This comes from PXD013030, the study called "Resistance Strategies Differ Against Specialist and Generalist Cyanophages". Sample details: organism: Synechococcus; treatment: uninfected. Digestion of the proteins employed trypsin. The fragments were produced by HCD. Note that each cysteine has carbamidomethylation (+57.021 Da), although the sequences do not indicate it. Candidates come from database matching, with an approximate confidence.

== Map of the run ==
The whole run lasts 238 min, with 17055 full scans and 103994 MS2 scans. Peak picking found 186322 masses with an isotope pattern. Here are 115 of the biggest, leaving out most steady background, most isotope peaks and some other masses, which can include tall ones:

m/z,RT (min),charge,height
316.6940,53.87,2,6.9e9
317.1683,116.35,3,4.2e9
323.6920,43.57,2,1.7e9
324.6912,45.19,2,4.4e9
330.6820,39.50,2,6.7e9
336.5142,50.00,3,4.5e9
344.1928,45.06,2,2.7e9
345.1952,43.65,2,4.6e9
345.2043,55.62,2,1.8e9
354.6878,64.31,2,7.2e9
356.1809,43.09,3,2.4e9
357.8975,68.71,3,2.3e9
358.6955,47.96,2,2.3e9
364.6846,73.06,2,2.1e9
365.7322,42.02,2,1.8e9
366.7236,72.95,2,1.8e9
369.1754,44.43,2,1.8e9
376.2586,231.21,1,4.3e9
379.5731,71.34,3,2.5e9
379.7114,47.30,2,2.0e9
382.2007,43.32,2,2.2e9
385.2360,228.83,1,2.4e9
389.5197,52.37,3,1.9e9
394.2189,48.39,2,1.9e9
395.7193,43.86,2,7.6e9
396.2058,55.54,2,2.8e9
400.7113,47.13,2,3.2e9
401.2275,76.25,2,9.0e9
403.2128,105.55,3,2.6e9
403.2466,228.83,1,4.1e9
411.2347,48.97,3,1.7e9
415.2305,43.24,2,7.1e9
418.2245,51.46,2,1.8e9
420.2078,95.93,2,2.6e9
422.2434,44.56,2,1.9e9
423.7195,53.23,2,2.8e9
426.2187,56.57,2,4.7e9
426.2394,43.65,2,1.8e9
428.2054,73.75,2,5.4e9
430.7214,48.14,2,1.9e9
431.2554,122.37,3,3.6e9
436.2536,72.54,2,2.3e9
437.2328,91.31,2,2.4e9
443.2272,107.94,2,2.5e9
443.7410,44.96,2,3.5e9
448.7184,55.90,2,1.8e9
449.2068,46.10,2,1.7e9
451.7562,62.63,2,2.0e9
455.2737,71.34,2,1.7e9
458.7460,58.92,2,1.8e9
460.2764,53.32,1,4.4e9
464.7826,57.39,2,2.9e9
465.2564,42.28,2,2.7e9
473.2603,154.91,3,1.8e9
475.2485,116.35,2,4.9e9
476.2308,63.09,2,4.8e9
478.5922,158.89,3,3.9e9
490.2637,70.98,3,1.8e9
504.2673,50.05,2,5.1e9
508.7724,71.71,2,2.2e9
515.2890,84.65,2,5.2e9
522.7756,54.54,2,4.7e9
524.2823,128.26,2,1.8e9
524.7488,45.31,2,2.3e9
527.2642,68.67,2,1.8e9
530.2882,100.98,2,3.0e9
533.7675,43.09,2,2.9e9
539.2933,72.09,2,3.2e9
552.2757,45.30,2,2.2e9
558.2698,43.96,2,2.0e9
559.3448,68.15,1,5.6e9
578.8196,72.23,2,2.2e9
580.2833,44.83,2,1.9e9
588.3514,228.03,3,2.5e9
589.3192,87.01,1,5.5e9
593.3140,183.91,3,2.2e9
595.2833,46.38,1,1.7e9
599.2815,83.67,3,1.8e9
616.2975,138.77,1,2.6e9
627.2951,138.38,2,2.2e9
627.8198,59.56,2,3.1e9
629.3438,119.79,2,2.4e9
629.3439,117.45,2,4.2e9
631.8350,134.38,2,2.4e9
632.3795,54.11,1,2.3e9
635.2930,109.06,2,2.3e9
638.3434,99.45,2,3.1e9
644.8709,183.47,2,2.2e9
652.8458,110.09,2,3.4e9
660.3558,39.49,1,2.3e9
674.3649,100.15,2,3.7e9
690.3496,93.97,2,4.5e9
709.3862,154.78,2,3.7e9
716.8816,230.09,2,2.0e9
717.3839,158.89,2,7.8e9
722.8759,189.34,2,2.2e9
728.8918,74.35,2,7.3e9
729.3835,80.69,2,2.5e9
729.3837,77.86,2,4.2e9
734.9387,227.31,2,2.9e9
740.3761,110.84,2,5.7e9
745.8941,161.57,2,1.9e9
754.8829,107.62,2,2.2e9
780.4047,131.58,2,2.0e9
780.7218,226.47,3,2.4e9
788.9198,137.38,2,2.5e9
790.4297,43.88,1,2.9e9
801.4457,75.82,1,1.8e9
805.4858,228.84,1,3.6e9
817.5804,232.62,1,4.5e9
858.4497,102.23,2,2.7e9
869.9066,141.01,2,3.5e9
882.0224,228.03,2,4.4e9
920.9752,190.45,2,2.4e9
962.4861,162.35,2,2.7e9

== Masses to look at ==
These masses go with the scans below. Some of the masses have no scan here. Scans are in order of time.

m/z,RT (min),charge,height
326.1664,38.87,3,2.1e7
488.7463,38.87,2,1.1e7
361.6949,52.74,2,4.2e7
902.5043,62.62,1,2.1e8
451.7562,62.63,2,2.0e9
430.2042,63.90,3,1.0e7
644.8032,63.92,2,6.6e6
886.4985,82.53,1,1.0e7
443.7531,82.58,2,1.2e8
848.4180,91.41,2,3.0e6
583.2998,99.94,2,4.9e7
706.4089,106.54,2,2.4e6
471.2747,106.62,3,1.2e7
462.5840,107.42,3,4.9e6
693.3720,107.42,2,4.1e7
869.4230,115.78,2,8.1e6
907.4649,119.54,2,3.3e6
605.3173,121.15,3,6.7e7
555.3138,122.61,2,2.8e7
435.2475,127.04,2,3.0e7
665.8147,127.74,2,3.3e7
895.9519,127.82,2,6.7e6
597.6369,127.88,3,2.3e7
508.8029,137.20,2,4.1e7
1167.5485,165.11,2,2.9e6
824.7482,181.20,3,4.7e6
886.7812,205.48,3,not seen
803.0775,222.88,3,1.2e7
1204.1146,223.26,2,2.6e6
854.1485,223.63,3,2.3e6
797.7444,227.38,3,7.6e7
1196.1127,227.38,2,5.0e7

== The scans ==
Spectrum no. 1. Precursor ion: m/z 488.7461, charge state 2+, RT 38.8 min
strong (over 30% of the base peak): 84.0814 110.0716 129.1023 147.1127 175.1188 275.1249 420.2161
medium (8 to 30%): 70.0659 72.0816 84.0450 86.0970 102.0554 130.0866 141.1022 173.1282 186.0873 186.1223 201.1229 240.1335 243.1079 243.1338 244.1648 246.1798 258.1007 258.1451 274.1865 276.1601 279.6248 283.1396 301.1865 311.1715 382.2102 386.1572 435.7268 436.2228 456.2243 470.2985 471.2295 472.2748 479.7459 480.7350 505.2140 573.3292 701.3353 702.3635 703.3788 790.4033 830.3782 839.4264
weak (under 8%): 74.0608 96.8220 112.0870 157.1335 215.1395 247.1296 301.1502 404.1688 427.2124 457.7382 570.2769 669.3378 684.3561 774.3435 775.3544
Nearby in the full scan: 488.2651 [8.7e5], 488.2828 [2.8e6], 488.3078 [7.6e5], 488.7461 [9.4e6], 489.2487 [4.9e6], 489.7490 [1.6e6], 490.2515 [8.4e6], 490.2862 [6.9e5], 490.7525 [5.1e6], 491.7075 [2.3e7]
Rank 1: HHETPVEK
Confidence in the match: firm, 99%
Annotated peaks: imm. P at 70.07, imm. V at 72.08, imm. T at 74.06, imm. E-H2O at 84.05, imm. K-NH3 at 84.08, imm. E at 102.06, imm. H at 110.07, y_1-H2O at 129.10, y_1-NH3 at 130.09, y_1 at 147.11, a_2 at 247.13, y_2-H2O at 258.15, b_2 at 275.12, b_3-H2O at 386.16, b_3 at 404.17, y_7++ at 420.22, y_4 at 472.27, p-H2O++ at 479.75, b_4 at 505.21, y_5 at 573.33, y_6-H2O at 684.36, b_6 at 701.34, y_6 at 702.36, b_7 at 830.38, y_7 at 839.43

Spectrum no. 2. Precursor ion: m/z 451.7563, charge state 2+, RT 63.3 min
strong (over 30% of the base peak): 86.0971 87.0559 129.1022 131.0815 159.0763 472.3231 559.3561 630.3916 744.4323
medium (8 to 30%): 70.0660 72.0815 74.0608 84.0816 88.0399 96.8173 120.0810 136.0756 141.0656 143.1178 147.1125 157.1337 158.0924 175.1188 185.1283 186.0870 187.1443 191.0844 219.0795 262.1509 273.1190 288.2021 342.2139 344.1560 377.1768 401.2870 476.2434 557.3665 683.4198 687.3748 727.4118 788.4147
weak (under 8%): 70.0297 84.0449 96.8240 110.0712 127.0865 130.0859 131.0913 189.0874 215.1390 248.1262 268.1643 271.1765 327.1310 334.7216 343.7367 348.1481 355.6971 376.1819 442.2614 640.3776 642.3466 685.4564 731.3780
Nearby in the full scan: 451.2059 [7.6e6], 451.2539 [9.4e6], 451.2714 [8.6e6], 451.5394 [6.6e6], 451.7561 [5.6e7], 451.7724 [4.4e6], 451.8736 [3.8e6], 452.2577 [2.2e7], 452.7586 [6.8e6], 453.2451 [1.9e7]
Rank 1: SANASAIIR
Confidence in the match: firm, 99%
Annotated peaks: imm. L/I at 86.10, imm. N at 87.06, a_2 at 131.08, b_2-H2O at 141.07, internal AI-CO at 157.13, y_1-NH3 at 158.09, b_2 at 159.08, y_1 at 175.12, internal AI at 185.13, internal AN at 186.09, y_2-NH3 at 271.18, b_3 at 273.12, y_2 at 288.20, b_4-NH3 at 327.13, b_4 at 344.16, y_3 at 401.29, y_4 at 472.32, y_5 at 559.36, y_6 at 630.39, y_7-NH3 at 727.41, y_7 at 744.43

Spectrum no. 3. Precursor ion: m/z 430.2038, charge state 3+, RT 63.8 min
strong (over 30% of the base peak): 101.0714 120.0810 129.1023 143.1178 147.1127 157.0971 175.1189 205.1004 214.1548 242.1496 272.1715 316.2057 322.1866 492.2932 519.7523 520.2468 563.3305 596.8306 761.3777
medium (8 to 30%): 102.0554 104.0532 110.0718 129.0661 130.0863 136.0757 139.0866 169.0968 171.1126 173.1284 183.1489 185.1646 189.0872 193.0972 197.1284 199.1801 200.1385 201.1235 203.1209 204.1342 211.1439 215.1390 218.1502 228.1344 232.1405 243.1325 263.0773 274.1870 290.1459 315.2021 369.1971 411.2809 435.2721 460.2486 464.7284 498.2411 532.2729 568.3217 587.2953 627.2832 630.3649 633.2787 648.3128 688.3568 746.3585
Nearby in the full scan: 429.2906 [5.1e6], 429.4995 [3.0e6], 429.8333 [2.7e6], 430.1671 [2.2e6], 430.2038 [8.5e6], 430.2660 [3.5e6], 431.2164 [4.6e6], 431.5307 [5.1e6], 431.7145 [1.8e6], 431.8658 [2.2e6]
Rank 1: TMQSTLEEHGR
Confidence in the match: firm, 99%
Annotated peaks: imm. Q at 101.07, imm. E at 102.06, imm. M at 104.05, imm. H at 110.07, y_1 at 175.12, a_2 at 205.10, y_2 at 232.14, y_3 at 369.20, y_8++ at 464.73, y_4 at 498.24, y_9-H2O++ at 519.75, y_9-NH3++ at 520.25, y_5 at 627.28

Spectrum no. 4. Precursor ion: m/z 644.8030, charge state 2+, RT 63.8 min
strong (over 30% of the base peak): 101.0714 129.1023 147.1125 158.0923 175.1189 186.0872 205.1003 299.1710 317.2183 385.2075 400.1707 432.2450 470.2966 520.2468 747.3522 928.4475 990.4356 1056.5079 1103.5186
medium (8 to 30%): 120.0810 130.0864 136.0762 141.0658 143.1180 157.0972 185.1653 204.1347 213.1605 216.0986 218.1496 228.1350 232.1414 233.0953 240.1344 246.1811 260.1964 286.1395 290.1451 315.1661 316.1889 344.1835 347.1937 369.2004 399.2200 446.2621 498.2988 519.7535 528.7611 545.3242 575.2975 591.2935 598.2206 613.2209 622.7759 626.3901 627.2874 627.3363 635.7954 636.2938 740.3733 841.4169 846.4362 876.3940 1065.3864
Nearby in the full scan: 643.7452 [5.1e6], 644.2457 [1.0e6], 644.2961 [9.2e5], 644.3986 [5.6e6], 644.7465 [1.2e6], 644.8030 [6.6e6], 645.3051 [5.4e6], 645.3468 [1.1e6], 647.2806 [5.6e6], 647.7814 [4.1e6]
The same neutral mass as scan 3, at another charge and at about the same time. Recurring here: scan 3's y_1, y_2, y_3 and y_5.
Rank 1: TMQSTLEEHGR
Confidence in the match: firm, 99%
Annotated peaks: imm. Q at 101.07, y_1-NH3 at 158.09, y_1 at 175.12, a_2 at 205.10, y_2 at 232.14, b_2 at 233.10, internal TLE at 344.18, y_3 at 369.20, y_9-H2O++ at 519.75, y_9-NH3++ at 520.25, y_9++ at 528.76, y_5 at 627.29, p-H2O++ at 635.80, p-NH3++ at 636.29, y_6 at 740.37, y_7 at 841.42, y_8 at 928.45, y_9 at 1056.51

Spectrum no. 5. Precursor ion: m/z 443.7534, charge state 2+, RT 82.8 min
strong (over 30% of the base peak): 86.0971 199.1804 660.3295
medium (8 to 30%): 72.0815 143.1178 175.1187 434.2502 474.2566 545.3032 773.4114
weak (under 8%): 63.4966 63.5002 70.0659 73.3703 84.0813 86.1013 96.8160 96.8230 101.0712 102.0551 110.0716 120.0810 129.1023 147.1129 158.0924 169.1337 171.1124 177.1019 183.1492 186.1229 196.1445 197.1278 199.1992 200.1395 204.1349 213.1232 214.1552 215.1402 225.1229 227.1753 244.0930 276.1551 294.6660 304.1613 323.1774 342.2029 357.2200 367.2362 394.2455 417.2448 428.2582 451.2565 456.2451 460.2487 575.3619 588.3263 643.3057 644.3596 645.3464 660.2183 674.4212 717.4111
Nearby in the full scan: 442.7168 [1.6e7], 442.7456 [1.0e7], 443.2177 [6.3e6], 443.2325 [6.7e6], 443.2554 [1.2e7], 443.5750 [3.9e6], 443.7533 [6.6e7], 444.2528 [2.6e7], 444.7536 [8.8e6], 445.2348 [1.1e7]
Rank 1: LIDQLER
Confidence in the match: firm, 98%
Annotated peaks: imm. L/I at 86.10, imm. Q at 101.07, imm. E at 102.06, y_1-NH3 at 158.09, y_1 at 175.12, a_2 at 199.18, b_2 at 227.18, internal DQ at 244.09, y_2 at 304.16, b_3 at 342.20, y_3 at 417.24, y_4 at 545.30, y_5-NH3 at 643.31, y_5 at 660.33, y_6 at 773.41

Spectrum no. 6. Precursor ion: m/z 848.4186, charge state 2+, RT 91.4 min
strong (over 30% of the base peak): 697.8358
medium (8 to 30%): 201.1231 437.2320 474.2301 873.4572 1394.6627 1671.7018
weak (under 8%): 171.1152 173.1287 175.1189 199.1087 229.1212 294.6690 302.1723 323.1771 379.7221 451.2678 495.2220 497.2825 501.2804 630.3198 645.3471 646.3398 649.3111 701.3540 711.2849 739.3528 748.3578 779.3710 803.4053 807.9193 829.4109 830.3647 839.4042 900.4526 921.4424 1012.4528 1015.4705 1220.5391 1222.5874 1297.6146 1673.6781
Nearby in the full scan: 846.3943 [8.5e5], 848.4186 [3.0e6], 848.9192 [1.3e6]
Rank 1: SLTPPANDAQAGVPSDR
Confidence in the match: firm, 99%
Annotated peaks: a_2 at 173.13, y_1 at 175.12, internal TP at 199.11, b_2 at 201.12, b_3 at 302.17, y_4 at 474.23, internal PPAND at 495.22, y_6 at 630.32, y_13++ at 649.31, y_14++ at 697.84, y_7 at 701.35, y_15-H2O++ at 739.35, y_15++ at 748.36, y_8 at 829.41, p-H2O++ at 839.40, y_9 at 900.45, y_10 at 1015.47, b_13 at 1222.59, y_13 at 1297.61, y_14 at 1394.66

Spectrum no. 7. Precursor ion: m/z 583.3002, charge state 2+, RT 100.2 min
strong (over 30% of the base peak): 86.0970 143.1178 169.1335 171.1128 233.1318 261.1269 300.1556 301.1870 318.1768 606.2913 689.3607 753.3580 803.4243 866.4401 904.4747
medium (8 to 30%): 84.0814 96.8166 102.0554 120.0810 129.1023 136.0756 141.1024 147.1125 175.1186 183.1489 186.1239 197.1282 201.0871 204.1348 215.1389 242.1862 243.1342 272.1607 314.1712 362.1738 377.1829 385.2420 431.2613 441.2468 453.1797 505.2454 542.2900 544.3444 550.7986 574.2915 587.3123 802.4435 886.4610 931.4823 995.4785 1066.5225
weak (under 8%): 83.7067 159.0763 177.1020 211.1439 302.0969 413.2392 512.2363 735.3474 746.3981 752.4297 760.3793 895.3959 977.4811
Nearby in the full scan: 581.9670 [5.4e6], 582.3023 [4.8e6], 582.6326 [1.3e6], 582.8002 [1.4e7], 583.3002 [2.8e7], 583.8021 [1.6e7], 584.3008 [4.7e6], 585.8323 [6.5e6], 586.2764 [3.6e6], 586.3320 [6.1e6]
Rank 1: VAEIFTGM[Oxidation]PGK
Confidence in the match: firm, 99%
Annotated peaks: imm. K-NH3 at 84.08, imm. L/I at 86.10, imm. E at 102.06, imm. F at 120.08, y_1-H2O at 129.10, a_2 at 143.12, y_1 at 147.11, internal TG at 159.08, b_2 at 171.11, y_2-H2O at 186.12, internal AE at 201.09, y_2 at 204.13, internal EI-CO at 215.14, internal EI at 243.13, a_3 at 272.16, b_3 at 300.16, y_3 at 301.19, internal AEI at 314.17, y_7++ at 377.18, a_4 at 385.24, b_4 at 413.24, y_5-CH4SO at 441.25, internal FTGM[Oxidation] at 453.18, y_5 at 505.25, y_6-CH4SO at 542.29, p-H2O++ at 574.29, y_6 at 606.29, y_7-CH4SO at 689.36, y_7-H2O at 735.35, y_7 at 753.36, y_8-CH4SO at 802.44, y_8 at 866.44, y_9-CH4SO at 931.48, y_9-H2O at 977.48, y_9 at 995.48, y_10 at 1066.52

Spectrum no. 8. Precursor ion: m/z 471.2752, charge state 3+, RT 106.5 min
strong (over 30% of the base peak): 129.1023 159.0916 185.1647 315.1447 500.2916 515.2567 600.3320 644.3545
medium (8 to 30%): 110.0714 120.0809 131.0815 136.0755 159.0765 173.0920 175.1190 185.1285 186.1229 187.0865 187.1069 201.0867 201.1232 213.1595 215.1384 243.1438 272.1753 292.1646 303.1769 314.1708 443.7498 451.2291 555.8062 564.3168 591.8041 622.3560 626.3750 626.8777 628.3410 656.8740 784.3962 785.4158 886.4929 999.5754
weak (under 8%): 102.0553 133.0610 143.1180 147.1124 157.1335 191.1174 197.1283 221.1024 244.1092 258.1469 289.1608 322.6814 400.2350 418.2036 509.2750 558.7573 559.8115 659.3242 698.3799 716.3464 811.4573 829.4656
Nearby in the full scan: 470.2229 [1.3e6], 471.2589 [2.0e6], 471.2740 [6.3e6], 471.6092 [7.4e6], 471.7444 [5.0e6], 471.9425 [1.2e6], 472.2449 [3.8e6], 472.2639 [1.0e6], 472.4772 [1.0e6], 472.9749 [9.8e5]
Rank 1: VLAEIGGKPMIQR
Confidence in the match: firm, 99%
Annotated peaks: imm. E at 102.06, y_1 at 175.12, a_2 at 185.16, b_2 at 213.16, internal GGK at 243.14, y_2 at 303.18, y_5-NH3++ at 314.17, y_5++ at 322.68, y_8++ at 443.75, y_9++ at 500.29, y_10-H2O++ at 555.81, y_11++ at 600.33, b_7-H2O at 622.36, y_5 at 644.35, y_12++ at 656.87, y_7 at 829.47, y_8 at 886.49, y_9 at 999.58

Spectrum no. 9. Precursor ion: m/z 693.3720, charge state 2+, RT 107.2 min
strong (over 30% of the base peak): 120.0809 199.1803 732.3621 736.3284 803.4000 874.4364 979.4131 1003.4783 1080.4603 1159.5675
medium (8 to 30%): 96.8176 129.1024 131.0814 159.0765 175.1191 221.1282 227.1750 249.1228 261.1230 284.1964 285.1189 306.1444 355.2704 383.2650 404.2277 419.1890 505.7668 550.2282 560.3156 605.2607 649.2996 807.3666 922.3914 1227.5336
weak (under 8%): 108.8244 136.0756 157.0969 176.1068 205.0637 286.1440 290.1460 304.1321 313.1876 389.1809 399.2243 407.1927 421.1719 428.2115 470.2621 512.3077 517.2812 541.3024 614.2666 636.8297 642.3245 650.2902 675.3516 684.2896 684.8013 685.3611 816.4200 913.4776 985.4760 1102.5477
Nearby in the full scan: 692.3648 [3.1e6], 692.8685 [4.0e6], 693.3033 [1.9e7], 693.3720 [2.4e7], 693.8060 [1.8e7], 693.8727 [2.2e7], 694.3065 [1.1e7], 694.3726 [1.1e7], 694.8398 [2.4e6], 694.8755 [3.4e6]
Rank 1: LIGVEAAGDGVATGR
Confidence in the match: firm, 99%
Annotated peaks: y_1 at 175.12, a_2 at 199.18, b_2 at 227.18, b_3 at 284.20, a_4 at 355.27, b_4 at 383.27, internal IGVE at 399.22, y_4 at 404.23, b_5 at 512.31, y_6 at 560.32, y_14++ at 636.83, y_8 at 732.36, y_9 at 803.40, y_10 at 874.44, y_11-H2O at 985.48, y_11 at 1003.48, y_12 at 1102.55, y_13 at 1159.57

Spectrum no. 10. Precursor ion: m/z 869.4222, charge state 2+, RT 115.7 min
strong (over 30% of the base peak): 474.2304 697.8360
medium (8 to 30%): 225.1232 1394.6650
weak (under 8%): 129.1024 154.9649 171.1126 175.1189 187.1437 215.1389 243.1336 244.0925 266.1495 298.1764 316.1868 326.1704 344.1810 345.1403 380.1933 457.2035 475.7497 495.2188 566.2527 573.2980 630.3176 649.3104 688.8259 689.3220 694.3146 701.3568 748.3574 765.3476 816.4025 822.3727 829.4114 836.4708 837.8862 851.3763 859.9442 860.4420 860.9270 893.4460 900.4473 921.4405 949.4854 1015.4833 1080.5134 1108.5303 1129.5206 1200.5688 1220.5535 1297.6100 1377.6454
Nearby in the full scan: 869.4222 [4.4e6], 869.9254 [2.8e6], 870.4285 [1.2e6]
Relative to scan 6, the neutral mass is about 42.01 Da heavier. Recurring here: scan 6's y_8, y_9, y_10, y_13, y_13++, y_14, y_14++ and y_15++. Shifted by that mass: scan 6's b_2 to 243.13, b_3 to 344.18.
Rank 1: [Acetyl]-SLTPPANDAQAGVPSDR
Confidence in the match: firm, 99%
Annotated peaks: y_1 at 175.12, a_2 at 215.14, b_2-H2O at 225.12, b_2 at 243.13, internal PPA at 266.15, a_3 at 316.19, b_3-H2O at 326.17, b_3 at 344.18, internal PPAN at 380.19, y_4-NH3 at 457.20, y_4 at 474.23, internal PPAND at 495.22, internal PPANDA at 566.25, y_5 at 573.30, y_6 at 630.32, y_13++ at 649.31, y_14-H2O++ at 688.83, y_14-NH3++ at 689.32, y_14++ at 697.84, y_7 at 701.36, y_15++ at 748.36, y_8 at 829.41, y_9 at 900.45, y_10 at 1015.48, b_11 at 1108.53, y_11 at 1129.52, y_12 at 1200.57, y_13 at 1297.61, y_14-NH3 at 1377.65, y_14 at 1394.67

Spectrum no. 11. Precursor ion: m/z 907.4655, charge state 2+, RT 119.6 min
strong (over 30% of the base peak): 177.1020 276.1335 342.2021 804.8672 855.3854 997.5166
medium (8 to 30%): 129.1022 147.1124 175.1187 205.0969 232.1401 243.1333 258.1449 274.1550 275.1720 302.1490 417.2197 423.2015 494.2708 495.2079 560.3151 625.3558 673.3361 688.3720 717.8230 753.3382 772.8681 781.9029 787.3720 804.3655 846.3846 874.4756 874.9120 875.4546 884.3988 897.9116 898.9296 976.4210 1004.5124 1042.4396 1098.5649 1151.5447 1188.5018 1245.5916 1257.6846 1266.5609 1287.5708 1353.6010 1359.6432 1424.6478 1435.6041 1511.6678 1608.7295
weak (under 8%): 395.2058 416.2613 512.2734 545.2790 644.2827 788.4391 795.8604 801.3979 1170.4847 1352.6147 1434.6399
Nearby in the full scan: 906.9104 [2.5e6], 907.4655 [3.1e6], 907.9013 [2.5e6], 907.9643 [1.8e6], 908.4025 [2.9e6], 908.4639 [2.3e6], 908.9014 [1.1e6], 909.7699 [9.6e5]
Rank 1: LEVINM[Oxidation]TPLNQQGQGR
Confidence in the match: firm, 99%
Annotated peaks: y_1 at 175.12, y_2 at 232.14, b_2 at 243.13, b_3 at 342.20, y_4 at 417.22, y_5 at 545.28, y_6 at 673.34, y_7 at 787.37, y_9 at 997.52, y_10 at 1098.56, y_11 at 1245.59, y_12 at 1359.64

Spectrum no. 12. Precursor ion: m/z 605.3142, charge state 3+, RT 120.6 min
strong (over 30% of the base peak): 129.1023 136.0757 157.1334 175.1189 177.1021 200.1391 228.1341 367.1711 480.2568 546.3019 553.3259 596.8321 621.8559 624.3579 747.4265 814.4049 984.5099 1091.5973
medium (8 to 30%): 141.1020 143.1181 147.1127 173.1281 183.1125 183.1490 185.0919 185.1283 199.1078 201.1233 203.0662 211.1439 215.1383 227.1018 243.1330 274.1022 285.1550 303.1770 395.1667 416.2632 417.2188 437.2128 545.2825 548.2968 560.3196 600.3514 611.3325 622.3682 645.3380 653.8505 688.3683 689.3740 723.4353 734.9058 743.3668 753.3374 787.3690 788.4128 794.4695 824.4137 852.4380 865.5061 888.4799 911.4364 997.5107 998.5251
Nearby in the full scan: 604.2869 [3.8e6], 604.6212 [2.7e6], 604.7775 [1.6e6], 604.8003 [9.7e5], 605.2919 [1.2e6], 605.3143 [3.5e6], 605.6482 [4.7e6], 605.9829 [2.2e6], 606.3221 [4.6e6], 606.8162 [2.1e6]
The same neutral mass as scan 11, at another charge. Recurring here: that scan's b_2, y_1, y_4, y_5, y_7 and y_9.
Rank 1: LEVINM[Oxidation]TPLNQQGQGR
Confidence in the match: good, 90%
Annotated peaks: y_1 at 175.12, a_2 at 215.14, b_2 at 243.13, y_4 at 417.22, y_5 at 545.28, y_7 at 787.37, y_9 at 997.51

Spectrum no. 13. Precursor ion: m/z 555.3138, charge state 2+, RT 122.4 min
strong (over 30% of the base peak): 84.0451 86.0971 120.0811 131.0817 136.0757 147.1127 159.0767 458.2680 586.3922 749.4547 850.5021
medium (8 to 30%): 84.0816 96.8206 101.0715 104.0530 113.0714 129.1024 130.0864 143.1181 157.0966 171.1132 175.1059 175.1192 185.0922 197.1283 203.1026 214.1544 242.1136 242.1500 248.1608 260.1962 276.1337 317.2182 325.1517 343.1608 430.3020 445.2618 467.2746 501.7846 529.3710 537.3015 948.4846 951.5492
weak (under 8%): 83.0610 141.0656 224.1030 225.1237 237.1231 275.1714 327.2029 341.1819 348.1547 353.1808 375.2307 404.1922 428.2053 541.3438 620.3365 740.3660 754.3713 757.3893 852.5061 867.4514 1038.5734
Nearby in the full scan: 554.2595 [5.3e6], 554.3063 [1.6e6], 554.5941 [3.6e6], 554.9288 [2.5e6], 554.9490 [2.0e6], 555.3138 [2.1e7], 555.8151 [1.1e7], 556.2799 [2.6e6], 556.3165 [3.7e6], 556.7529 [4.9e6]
Rank 1: ASTTYGVLGIK
Confidence in the match: firm, 99%
Annotated peaks: imm. K-NH3 at 84.08, imm. L/I at 86.10, y_1-H2O at 129.10, y_1-NH3 at 130.09, a_2 at 131.08, imm. Y at 136.08, b_2-H2O at 141.07, internal LG-CO at 143.12, y_1 at 147.11, internal GV at 157.10, b_2 at 159.08, internal LG at 171.11, internal TT-CO at 175.11, internal TT-H2O at 185.09, internal TT at 203.10, b_3-H2O at 242.11, y_2 at 260.20, y_3 at 317.22, internal GVLG at 327.20, b_4-H2O at 343.16, y_7++ at 375.23, y_4 at 430.30, y_9-H2O++ at 467.27, y_5 at 529.37, y_6 at 586.39, y_7 at 749.45, y_8 at 850.50, y_9 at 951.55, y_10 at 1038.57

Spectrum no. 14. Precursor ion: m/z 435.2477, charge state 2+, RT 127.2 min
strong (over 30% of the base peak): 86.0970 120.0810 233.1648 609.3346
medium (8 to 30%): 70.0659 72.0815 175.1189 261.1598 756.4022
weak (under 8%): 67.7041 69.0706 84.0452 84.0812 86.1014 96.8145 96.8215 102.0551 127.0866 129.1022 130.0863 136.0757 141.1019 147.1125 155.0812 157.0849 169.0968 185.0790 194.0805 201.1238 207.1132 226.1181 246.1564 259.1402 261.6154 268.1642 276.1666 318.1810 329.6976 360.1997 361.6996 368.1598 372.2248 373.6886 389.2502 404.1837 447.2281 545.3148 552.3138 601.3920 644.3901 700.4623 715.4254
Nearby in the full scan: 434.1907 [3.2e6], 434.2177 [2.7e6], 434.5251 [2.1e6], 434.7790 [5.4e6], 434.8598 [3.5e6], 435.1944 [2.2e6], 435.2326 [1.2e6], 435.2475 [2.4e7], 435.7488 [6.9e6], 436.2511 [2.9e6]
Rank 1: IFGYLTR
Confidence in the match: firm, 99%
Annotated peaks: imm. L/I at 86.10, imm. F at 120.08, imm. Y at 136.08, y_1 at 175.12, a_2 at 233.16, y_2-NH3 at 259.14, b_2 at 261.16, y_2 at 276.17, b_3 at 318.18, internal FGY at 368.16, y_3-NH3 at 372.22, y_3 at 389.25, y_4 at 552.31, y_5 at 609.33, y_6 at 756.40

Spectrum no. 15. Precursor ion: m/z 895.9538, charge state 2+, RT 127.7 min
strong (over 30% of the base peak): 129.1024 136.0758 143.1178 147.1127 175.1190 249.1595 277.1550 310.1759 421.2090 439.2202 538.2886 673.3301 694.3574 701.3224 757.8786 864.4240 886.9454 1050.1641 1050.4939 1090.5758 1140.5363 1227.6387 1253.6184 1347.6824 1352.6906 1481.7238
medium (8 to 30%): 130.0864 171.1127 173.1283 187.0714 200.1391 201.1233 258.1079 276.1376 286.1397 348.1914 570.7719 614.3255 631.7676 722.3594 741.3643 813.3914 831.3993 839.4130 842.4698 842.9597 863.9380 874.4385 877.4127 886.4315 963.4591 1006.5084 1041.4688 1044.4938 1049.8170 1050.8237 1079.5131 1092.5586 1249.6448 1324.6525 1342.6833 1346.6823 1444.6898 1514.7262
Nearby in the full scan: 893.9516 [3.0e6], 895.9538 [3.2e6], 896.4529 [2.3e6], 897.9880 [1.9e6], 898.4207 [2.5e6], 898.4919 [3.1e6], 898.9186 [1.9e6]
Rank 1: IYATDHPDQVLVEYK
Confidence in the match: firm, 99%
Annotated peaks: y_1-H2O at 129.10, y_1-NH3 at 130.09, imm. Y at 136.08, y_1 at 147.11, a_2 at 249.16, b_2 at 277.16, y_2 at 310.18, b_3 at 348.19, y_3-H2O at 421.21, y_3 at 439.22, y_4 at 538.29, b_10++ at 570.77, y_10++ at 614.33, a_6 at 673.33, b_6 at 701.32, y_12++ at 722.36, b_13++ at 741.36, y_13++ at 757.88, y_14++ at 839.41, p-H2O++ at 886.95, b_9 at 1041.47, y_9 at 1090.58, b_10 at 1140.54, y_10 at 1227.64, b_11 at 1253.62, y_11-H2O at 1324.65, y_11 at 1342.68, b_12 at 1352.69, b_13 at 1481.72, y_13 at 1514.73

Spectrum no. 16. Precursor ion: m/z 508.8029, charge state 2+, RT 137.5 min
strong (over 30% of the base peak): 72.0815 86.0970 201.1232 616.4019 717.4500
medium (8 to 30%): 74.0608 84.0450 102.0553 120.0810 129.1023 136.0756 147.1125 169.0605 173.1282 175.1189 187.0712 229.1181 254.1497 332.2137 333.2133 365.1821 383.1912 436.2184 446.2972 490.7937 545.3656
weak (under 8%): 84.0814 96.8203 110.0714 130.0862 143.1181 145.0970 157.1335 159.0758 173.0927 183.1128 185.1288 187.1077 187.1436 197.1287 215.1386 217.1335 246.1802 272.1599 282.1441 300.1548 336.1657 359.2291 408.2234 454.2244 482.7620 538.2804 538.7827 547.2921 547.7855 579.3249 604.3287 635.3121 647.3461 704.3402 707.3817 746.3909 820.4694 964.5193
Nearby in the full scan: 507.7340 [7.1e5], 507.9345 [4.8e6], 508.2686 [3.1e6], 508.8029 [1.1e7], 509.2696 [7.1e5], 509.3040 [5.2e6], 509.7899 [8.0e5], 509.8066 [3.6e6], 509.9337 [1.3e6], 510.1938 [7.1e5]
Rank 1: EGLTAVLSVK
Confidence in the match: firm, 99%
Annotated peaks: imm. V at 72.08, imm. T at 74.06, imm. E-H2O at 84.05, imm. K-NH3 at 84.08, imm. L/I at 86.10, a_1 at 102.06, y_1-H2O at 129.10, y_1-NH3 at 130.09, internal TA-CO at 145.10, y_1 at 147.11, a_2 at 159.08, b_2-H2O at 169.06, internal TA at 173.09, internal LS-CO at 173.13, internal LS-H2O at 183.11, b_2 at 187.07, internal SV at 187.11, internal LT-CO at 187.14, internal LT-H2O at 197.13, internal LS at 201.12, internal LT at 215.14, y_2 at 246.18, a_3 at 272.16, b_3-H2O at 282.14, b_3 at 300.15, y_3 at 333.21, y_7++ at 359.23, b_4-H2O at 383.19, y_4 at 446.30, b_5-H2O at 454.22, y_5 at 545.37, y_6 at 616.40, y_7 at 717.45
Looks chimeric with: VESLEGSLQEFKR (3+, m/z 507.94): y_1 at 175.12, b_2 at 229.12, y_4 at 579.32, y_5 at 707.38, y_6 at 820.47, y_8 at 964.52

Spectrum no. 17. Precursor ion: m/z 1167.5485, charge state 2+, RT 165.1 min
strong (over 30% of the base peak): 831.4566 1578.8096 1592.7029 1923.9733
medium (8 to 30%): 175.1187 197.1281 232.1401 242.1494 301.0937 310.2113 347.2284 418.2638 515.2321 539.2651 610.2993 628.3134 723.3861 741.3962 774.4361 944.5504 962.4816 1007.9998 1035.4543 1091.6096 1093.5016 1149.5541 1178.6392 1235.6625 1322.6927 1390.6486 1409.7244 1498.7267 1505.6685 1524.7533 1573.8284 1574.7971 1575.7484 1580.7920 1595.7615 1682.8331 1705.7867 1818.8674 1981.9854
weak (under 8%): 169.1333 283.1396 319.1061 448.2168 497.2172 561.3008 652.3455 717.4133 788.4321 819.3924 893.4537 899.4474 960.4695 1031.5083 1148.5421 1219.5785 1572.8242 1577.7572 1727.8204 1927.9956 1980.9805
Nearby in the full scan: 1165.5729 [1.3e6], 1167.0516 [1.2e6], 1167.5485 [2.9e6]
Rank 1: ASCPVLLSN[Deamidated]GNAISEEELTDGR with an M+1 precursor
Confidence in the match: good, 90%
Annotated peaks: y_1 at 175.12, y_2 at 232.14, b_3-H2O at 301.09, internal PVL at 310.21, b_3 at 319.11, y_4 at 448.22, b_5-H2O at 497.22, b_5 at 515.23, y_5 at 561.30, y_11++ at 610.30, b_6 at 628.31, b_7-H2O at 723.39, b_7 at 741.40, y_7 at 819.39, y_19++ at 1008.00, y_9 at 1035.45, y_10 at 1148.54, y_10 13C at 1149.55, y_11 at 1219.58, y_13 at 1390.65, y_14 at 1505.67, y_15 at 1592.70, y_16 at 1705.79, y_17 at 1818.87

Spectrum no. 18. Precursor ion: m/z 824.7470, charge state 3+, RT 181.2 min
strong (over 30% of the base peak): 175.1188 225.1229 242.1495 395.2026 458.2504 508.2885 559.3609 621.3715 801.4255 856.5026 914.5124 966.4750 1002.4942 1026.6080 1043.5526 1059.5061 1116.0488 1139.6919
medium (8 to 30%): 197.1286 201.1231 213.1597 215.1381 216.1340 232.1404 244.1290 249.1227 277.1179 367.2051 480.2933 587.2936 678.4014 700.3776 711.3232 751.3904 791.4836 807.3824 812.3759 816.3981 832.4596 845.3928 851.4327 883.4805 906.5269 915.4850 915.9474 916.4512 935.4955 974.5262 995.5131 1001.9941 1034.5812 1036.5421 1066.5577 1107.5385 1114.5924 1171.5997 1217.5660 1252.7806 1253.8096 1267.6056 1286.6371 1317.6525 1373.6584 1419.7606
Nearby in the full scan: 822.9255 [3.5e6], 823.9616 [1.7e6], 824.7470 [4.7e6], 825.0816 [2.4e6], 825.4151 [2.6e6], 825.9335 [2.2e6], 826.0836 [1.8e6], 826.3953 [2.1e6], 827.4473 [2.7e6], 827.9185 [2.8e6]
Rank 1: LQLDATEAEALNHAYGTN[Deamidated]GILTR
Confidence in the match: good, 95%
Annotated peaks: y_1 at 175.12, b_2-NH3 at 225.12, b_2 at 242.15, y_5 at 559.36, y_14++ at 751.39, y_16++ at 851.43, y_17++ at 915.95, y_17++ 13C at 916.45, y_18++ at 966.48, y_9 at 995.51, y_19++ at 1001.99, y_19++ 13C at 1002.49, y_20++ at 1059.51, y_10 at 1066.56, y_21-NH3++ at 1107.54, y_21++ at 1116.05, y_12 at 1317.65

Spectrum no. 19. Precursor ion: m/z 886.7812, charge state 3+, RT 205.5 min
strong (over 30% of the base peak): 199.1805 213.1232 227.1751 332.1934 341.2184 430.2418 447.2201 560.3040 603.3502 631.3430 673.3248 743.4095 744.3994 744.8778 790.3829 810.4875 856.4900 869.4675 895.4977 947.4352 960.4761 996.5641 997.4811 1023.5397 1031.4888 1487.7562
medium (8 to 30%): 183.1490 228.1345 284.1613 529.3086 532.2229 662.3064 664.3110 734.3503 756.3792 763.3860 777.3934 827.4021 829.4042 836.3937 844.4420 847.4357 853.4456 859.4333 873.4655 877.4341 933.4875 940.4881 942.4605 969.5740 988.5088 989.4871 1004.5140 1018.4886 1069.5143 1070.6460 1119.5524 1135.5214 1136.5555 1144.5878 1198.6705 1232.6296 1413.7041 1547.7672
Rank 1: VFHPTSSLATACGMQTLIDVVGPTR
Confidence in the match: good, 90%
Annotated peaks: y_4 at 430.24, y_5 at 529.31, y_7 at 743.41, b_7 at 756.38, b_16-H2O++ at 836.39, y_8 at 856.49, b_8 at 869.47, b_9 at 940.49, y_9 at 969.57, b_10-H2O at 1023.54, y_11 at 1198.67

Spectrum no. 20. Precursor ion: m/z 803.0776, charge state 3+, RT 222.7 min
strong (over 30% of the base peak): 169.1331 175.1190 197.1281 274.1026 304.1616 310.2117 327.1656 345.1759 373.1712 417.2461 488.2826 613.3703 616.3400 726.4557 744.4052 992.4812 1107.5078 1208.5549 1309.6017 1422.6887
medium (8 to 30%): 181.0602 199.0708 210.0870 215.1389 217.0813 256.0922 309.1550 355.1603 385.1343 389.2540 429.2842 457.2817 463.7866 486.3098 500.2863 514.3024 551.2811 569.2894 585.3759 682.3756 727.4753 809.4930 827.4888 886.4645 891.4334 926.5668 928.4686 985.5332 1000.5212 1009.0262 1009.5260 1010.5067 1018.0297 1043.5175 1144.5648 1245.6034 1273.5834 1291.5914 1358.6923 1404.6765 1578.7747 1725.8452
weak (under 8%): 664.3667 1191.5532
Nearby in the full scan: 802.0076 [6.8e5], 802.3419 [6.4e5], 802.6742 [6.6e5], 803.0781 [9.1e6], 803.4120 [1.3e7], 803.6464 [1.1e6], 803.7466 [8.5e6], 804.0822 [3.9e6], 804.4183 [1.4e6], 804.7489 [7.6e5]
Rank 1: ESGVPVIFGVLTTDTM[Oxidation]QQALER
Confidence in the match: firm, 99%
Annotated peaks: internal VP-CO at 169.13, y_1 at 175.12, internal VP at 197.13, b_2-H2O at 199.07, internal LT at 215.14, b_2 at 217.08, b_3-H2O at 256.09, b_3 at 274.10, y_2 at 304.16, internal PVI at 310.21, a_4 at 345.18, b_4-H2O at 355.16, b_4 at 373.17, y_3 at 417.25, internal PVIF at 457.28, y_4 at 488.28, internal PVIFG at 514.30, b_6-H2O at 551.28, b_6 at 569.29, internal PVIFGV at 613.37, y_5 at 616.34, b_7-H2O at 664.37, b_7 at 682.38, y_6 at 744.41, b_9 at 886.46, y_7 at 891.43, b_10 at 985.53, y_8 at 992.48, y_18-H2O++ at 1009.03, y_18-H2O++ 13C at 1009.53, y_18++ at 1018.03, y_9 at 1107.51, y_10-CH4SO at 1144.56, y_10 at 1208.55, y_11-CH4SO at 1245.60, y_11-H2O at 1291.59, y_11 at 1309.60, y_12-CH4SO at 1358.69, y_12-H2O at 1404.68, y_12 at 1422.69, y_14 at 1578.77, y_15 at 1725.85

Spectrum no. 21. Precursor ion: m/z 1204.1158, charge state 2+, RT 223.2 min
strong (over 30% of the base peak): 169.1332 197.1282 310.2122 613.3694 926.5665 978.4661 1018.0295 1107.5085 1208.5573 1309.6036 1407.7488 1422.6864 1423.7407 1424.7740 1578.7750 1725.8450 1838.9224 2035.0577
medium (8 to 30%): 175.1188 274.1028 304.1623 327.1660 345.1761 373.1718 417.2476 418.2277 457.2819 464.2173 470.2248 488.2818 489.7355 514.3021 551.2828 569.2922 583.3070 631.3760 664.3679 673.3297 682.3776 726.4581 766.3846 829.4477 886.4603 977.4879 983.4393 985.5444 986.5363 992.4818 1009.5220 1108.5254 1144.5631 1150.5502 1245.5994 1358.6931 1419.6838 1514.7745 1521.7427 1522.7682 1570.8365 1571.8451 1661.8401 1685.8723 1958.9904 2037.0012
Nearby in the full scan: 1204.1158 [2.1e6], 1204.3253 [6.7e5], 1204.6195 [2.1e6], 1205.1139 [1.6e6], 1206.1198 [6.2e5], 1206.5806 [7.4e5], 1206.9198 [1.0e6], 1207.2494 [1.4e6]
Same neutral mass as scan 20, in a different charge state and at about the same time. Shared peaks include scan 20's y_8, y_9, y_10, y_11, y_12, y_14, y_15 and y_18++.
Rank 1: ESGVPVIFGVLTTDTM[Oxidation]QQALER
Confidence in the match: firm, 98%
Annotated peaks: internal VP-CO at 169.13, y_1 at 175.12, internal VP at 197.13, b_3 at 274.10, y_2 at 304.16, internal PVI at 310.21, a_4 at 345.18, b_4 at 373.17, y_3 at 417.25, internal PVIF at 457.28, b_5 at 470.22, y_4 at 488.28, internal PVIFG at 514.30, b_6-H2O at 551.28, b_6 at 569.29, internal PVIFGV at 613.37, b_7-H2O at 664.37, b_7 at 682.38, b_8 at 829.45, b_9 at 886.46, y_8 at 992.48, y_18-NH3++ at 1009.52, y_18++ at 1018.03, y_9 at 1107.51, y_10-CH4SO at 1144.56, y_10 at 1208.56, y_11-CH4SO at 1245.60, y_11 at 1309.60, y_12-CH4SO at 1358.69, y_12 at 1422.69, y_14-CH4SO at 1514.77, y_13 at 1521.74, y_14 at 1578.78, y_15-CH4SO at 1661.84, y_15 at 1725.85, y_16 at 1838.92, y_18 at 2035.06

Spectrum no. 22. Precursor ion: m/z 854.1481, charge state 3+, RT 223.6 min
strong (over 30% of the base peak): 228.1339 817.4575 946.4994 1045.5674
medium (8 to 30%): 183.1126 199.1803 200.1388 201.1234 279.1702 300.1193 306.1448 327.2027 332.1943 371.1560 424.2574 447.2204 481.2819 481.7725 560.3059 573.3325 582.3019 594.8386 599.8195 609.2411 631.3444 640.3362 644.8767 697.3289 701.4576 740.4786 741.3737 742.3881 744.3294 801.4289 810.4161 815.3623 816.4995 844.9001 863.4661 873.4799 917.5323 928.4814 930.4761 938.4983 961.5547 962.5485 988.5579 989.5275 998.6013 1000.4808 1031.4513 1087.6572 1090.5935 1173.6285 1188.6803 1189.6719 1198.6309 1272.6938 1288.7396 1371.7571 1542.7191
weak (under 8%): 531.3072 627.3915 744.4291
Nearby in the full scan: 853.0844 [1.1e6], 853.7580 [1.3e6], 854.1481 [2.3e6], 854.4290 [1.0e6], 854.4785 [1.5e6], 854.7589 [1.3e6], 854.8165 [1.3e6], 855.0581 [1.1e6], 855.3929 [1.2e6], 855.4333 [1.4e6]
Rank 1: INPVNGPLGVQVVVQVEPFPTLSR with an M+1 precursor
Confidence in the match: fair, 70%
Other contenders: INPVN[Deamidated]GPLGVQVVVQVEPFPTLSR [speculative, 20%]
Either deamidation, or the instrument picked a heavier isotope.
Annotated peaks (top candidate): a_2 at 200.14, b_2 at 228.13, internal VQV at 327.20, b_4 at 424.26, y_5 at 573.33, y_7 at 817.46, y_8-H2O at 928.48, y_8 at 946.50, b_10 at 961.55, y_9 at 1045.57, y_10 at 1173.63, b_12 at 1188.68, y_11 at 1272.69, y_12 at 1371.76

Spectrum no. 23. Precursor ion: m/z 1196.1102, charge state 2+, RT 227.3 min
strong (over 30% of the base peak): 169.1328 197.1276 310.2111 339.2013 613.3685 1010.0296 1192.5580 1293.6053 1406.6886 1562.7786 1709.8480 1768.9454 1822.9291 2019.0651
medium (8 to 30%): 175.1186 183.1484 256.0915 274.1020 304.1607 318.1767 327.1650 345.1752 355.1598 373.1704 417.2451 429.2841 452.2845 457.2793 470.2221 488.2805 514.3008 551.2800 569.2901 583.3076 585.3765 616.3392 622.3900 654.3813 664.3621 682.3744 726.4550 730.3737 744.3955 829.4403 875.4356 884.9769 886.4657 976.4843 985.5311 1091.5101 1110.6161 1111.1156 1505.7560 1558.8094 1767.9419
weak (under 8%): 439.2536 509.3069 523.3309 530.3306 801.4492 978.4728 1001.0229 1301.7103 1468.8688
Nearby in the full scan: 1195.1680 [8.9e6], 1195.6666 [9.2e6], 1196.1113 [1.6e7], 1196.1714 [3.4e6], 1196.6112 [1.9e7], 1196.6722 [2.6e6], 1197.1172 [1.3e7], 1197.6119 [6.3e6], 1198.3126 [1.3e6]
Compared with scan 20, the neutral mass is about 16.01 Da lighter. Recurring here: that scan's b_9, b_10, y_1, y_2, y_3, y_4, y_5 and y_6. Shifted by that mass: that scan's y_7 to 875.44, y_8 to 976.48, y_9 to 1091.51, y_10 to 1192.56, y_11 to 1293.61.
Rank 1: ESGVPVIFGVLTTDTMQQALER
Confidence in the match: firm, 99%
Annotated peaks: internal VP-CO at 169.13, y_1 at 175.12, internal VP at 197.13, b_3-H2O at 256.09, b_3 at 274.10, y_2 at 304.16, internal PVI at 310.21, a_4 at 345.18, b_4-H2O at 355.16, b_4 at 373.17, y_3 at 417.25, internal PVIF at 457.28, b_5 at 470.22, y_4 at 488.28, internal PVIFG at 514.30, b_6-H2O at 551.28, b_6 at 569.29, internal PVIFGV at 613.37, y_5 at 616.34, a_7 at 654.38, b_7-H2O at 664.36, b_7 at 682.37, y_6 at 744.40, a_8 at 801.45, b_8 at 829.44, y_7 at 875.44, b_9 at 886.47, y_8 at 976.48, b_10 at 985.53, y_18-H2O++ at 1001.02, y_18++ at 1010.03, y_9 at 1091.51, y_10 at 1192.56, y_11 at 1293.61, y_12 at 1406.69, y_13 at 1505.76, y_14 at 1562.78, y_15 at 1709.85, y_16 at 1822.93, y_18 at 2019.07

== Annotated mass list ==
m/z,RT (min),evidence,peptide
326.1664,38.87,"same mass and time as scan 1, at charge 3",HHETPVEK
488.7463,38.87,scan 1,HHETPVEK
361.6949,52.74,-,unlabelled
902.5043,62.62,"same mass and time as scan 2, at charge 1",SANASAIIR
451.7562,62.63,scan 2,SANASAIIR
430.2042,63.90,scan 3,TMQSTLEEHGR
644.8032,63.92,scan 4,TMQSTLEEHGR
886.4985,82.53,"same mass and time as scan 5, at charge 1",LIDQLER
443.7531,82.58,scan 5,LIDQLER
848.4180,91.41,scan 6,SLTPPANDAQAGVPSDR
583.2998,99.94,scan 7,VAEIFTGM[Oxidation]PGK
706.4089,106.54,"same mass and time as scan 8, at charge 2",VLAEIGGKPMIQR
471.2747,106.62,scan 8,VLAEIGGKPMIQR
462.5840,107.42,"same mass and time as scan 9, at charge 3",LIGVEAAGDGVATGR
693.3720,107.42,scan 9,LIGVEAAGDGVATGR
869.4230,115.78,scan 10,[Acetyl]-SLTPPANDAQAGVPSDR
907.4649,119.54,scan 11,LEVINM[Oxidation]TPLNQQGQGR
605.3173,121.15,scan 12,LEVINM[Oxidation]TPLNQQGQGR
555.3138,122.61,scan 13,ASTTYGVLGIK
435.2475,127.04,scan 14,IFGYLTR
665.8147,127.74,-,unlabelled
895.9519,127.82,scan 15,IYATDHPDQVLVEYK
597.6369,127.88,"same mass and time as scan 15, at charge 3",IYATDHPDQVLVEYK
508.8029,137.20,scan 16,EGLTAVLSVK
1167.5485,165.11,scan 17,ASCPVLLSN[Deamidated]GNAISEEELTDGR with an M+1 precursor
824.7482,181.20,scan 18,LQLDATEAEALNHAYGTN[Deamidated]GILTR
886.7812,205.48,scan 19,VFHPTSSLATACGMQTLIDVVGPTR
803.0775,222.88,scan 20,ESGVPVIFGVLTTDTM[Oxidation]QQALER
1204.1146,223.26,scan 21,ESGVPVIFGVLTTDTM[Oxidation]QQALER
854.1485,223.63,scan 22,INPVNGPLGVQVVVQVEPFPTLSR with an M+1 precursor (uncertain)
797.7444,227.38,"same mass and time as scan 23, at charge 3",ESGVPVIFGVLTTDTMQQALER
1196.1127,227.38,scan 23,ESGVPVIFGVLTTDTMQQALER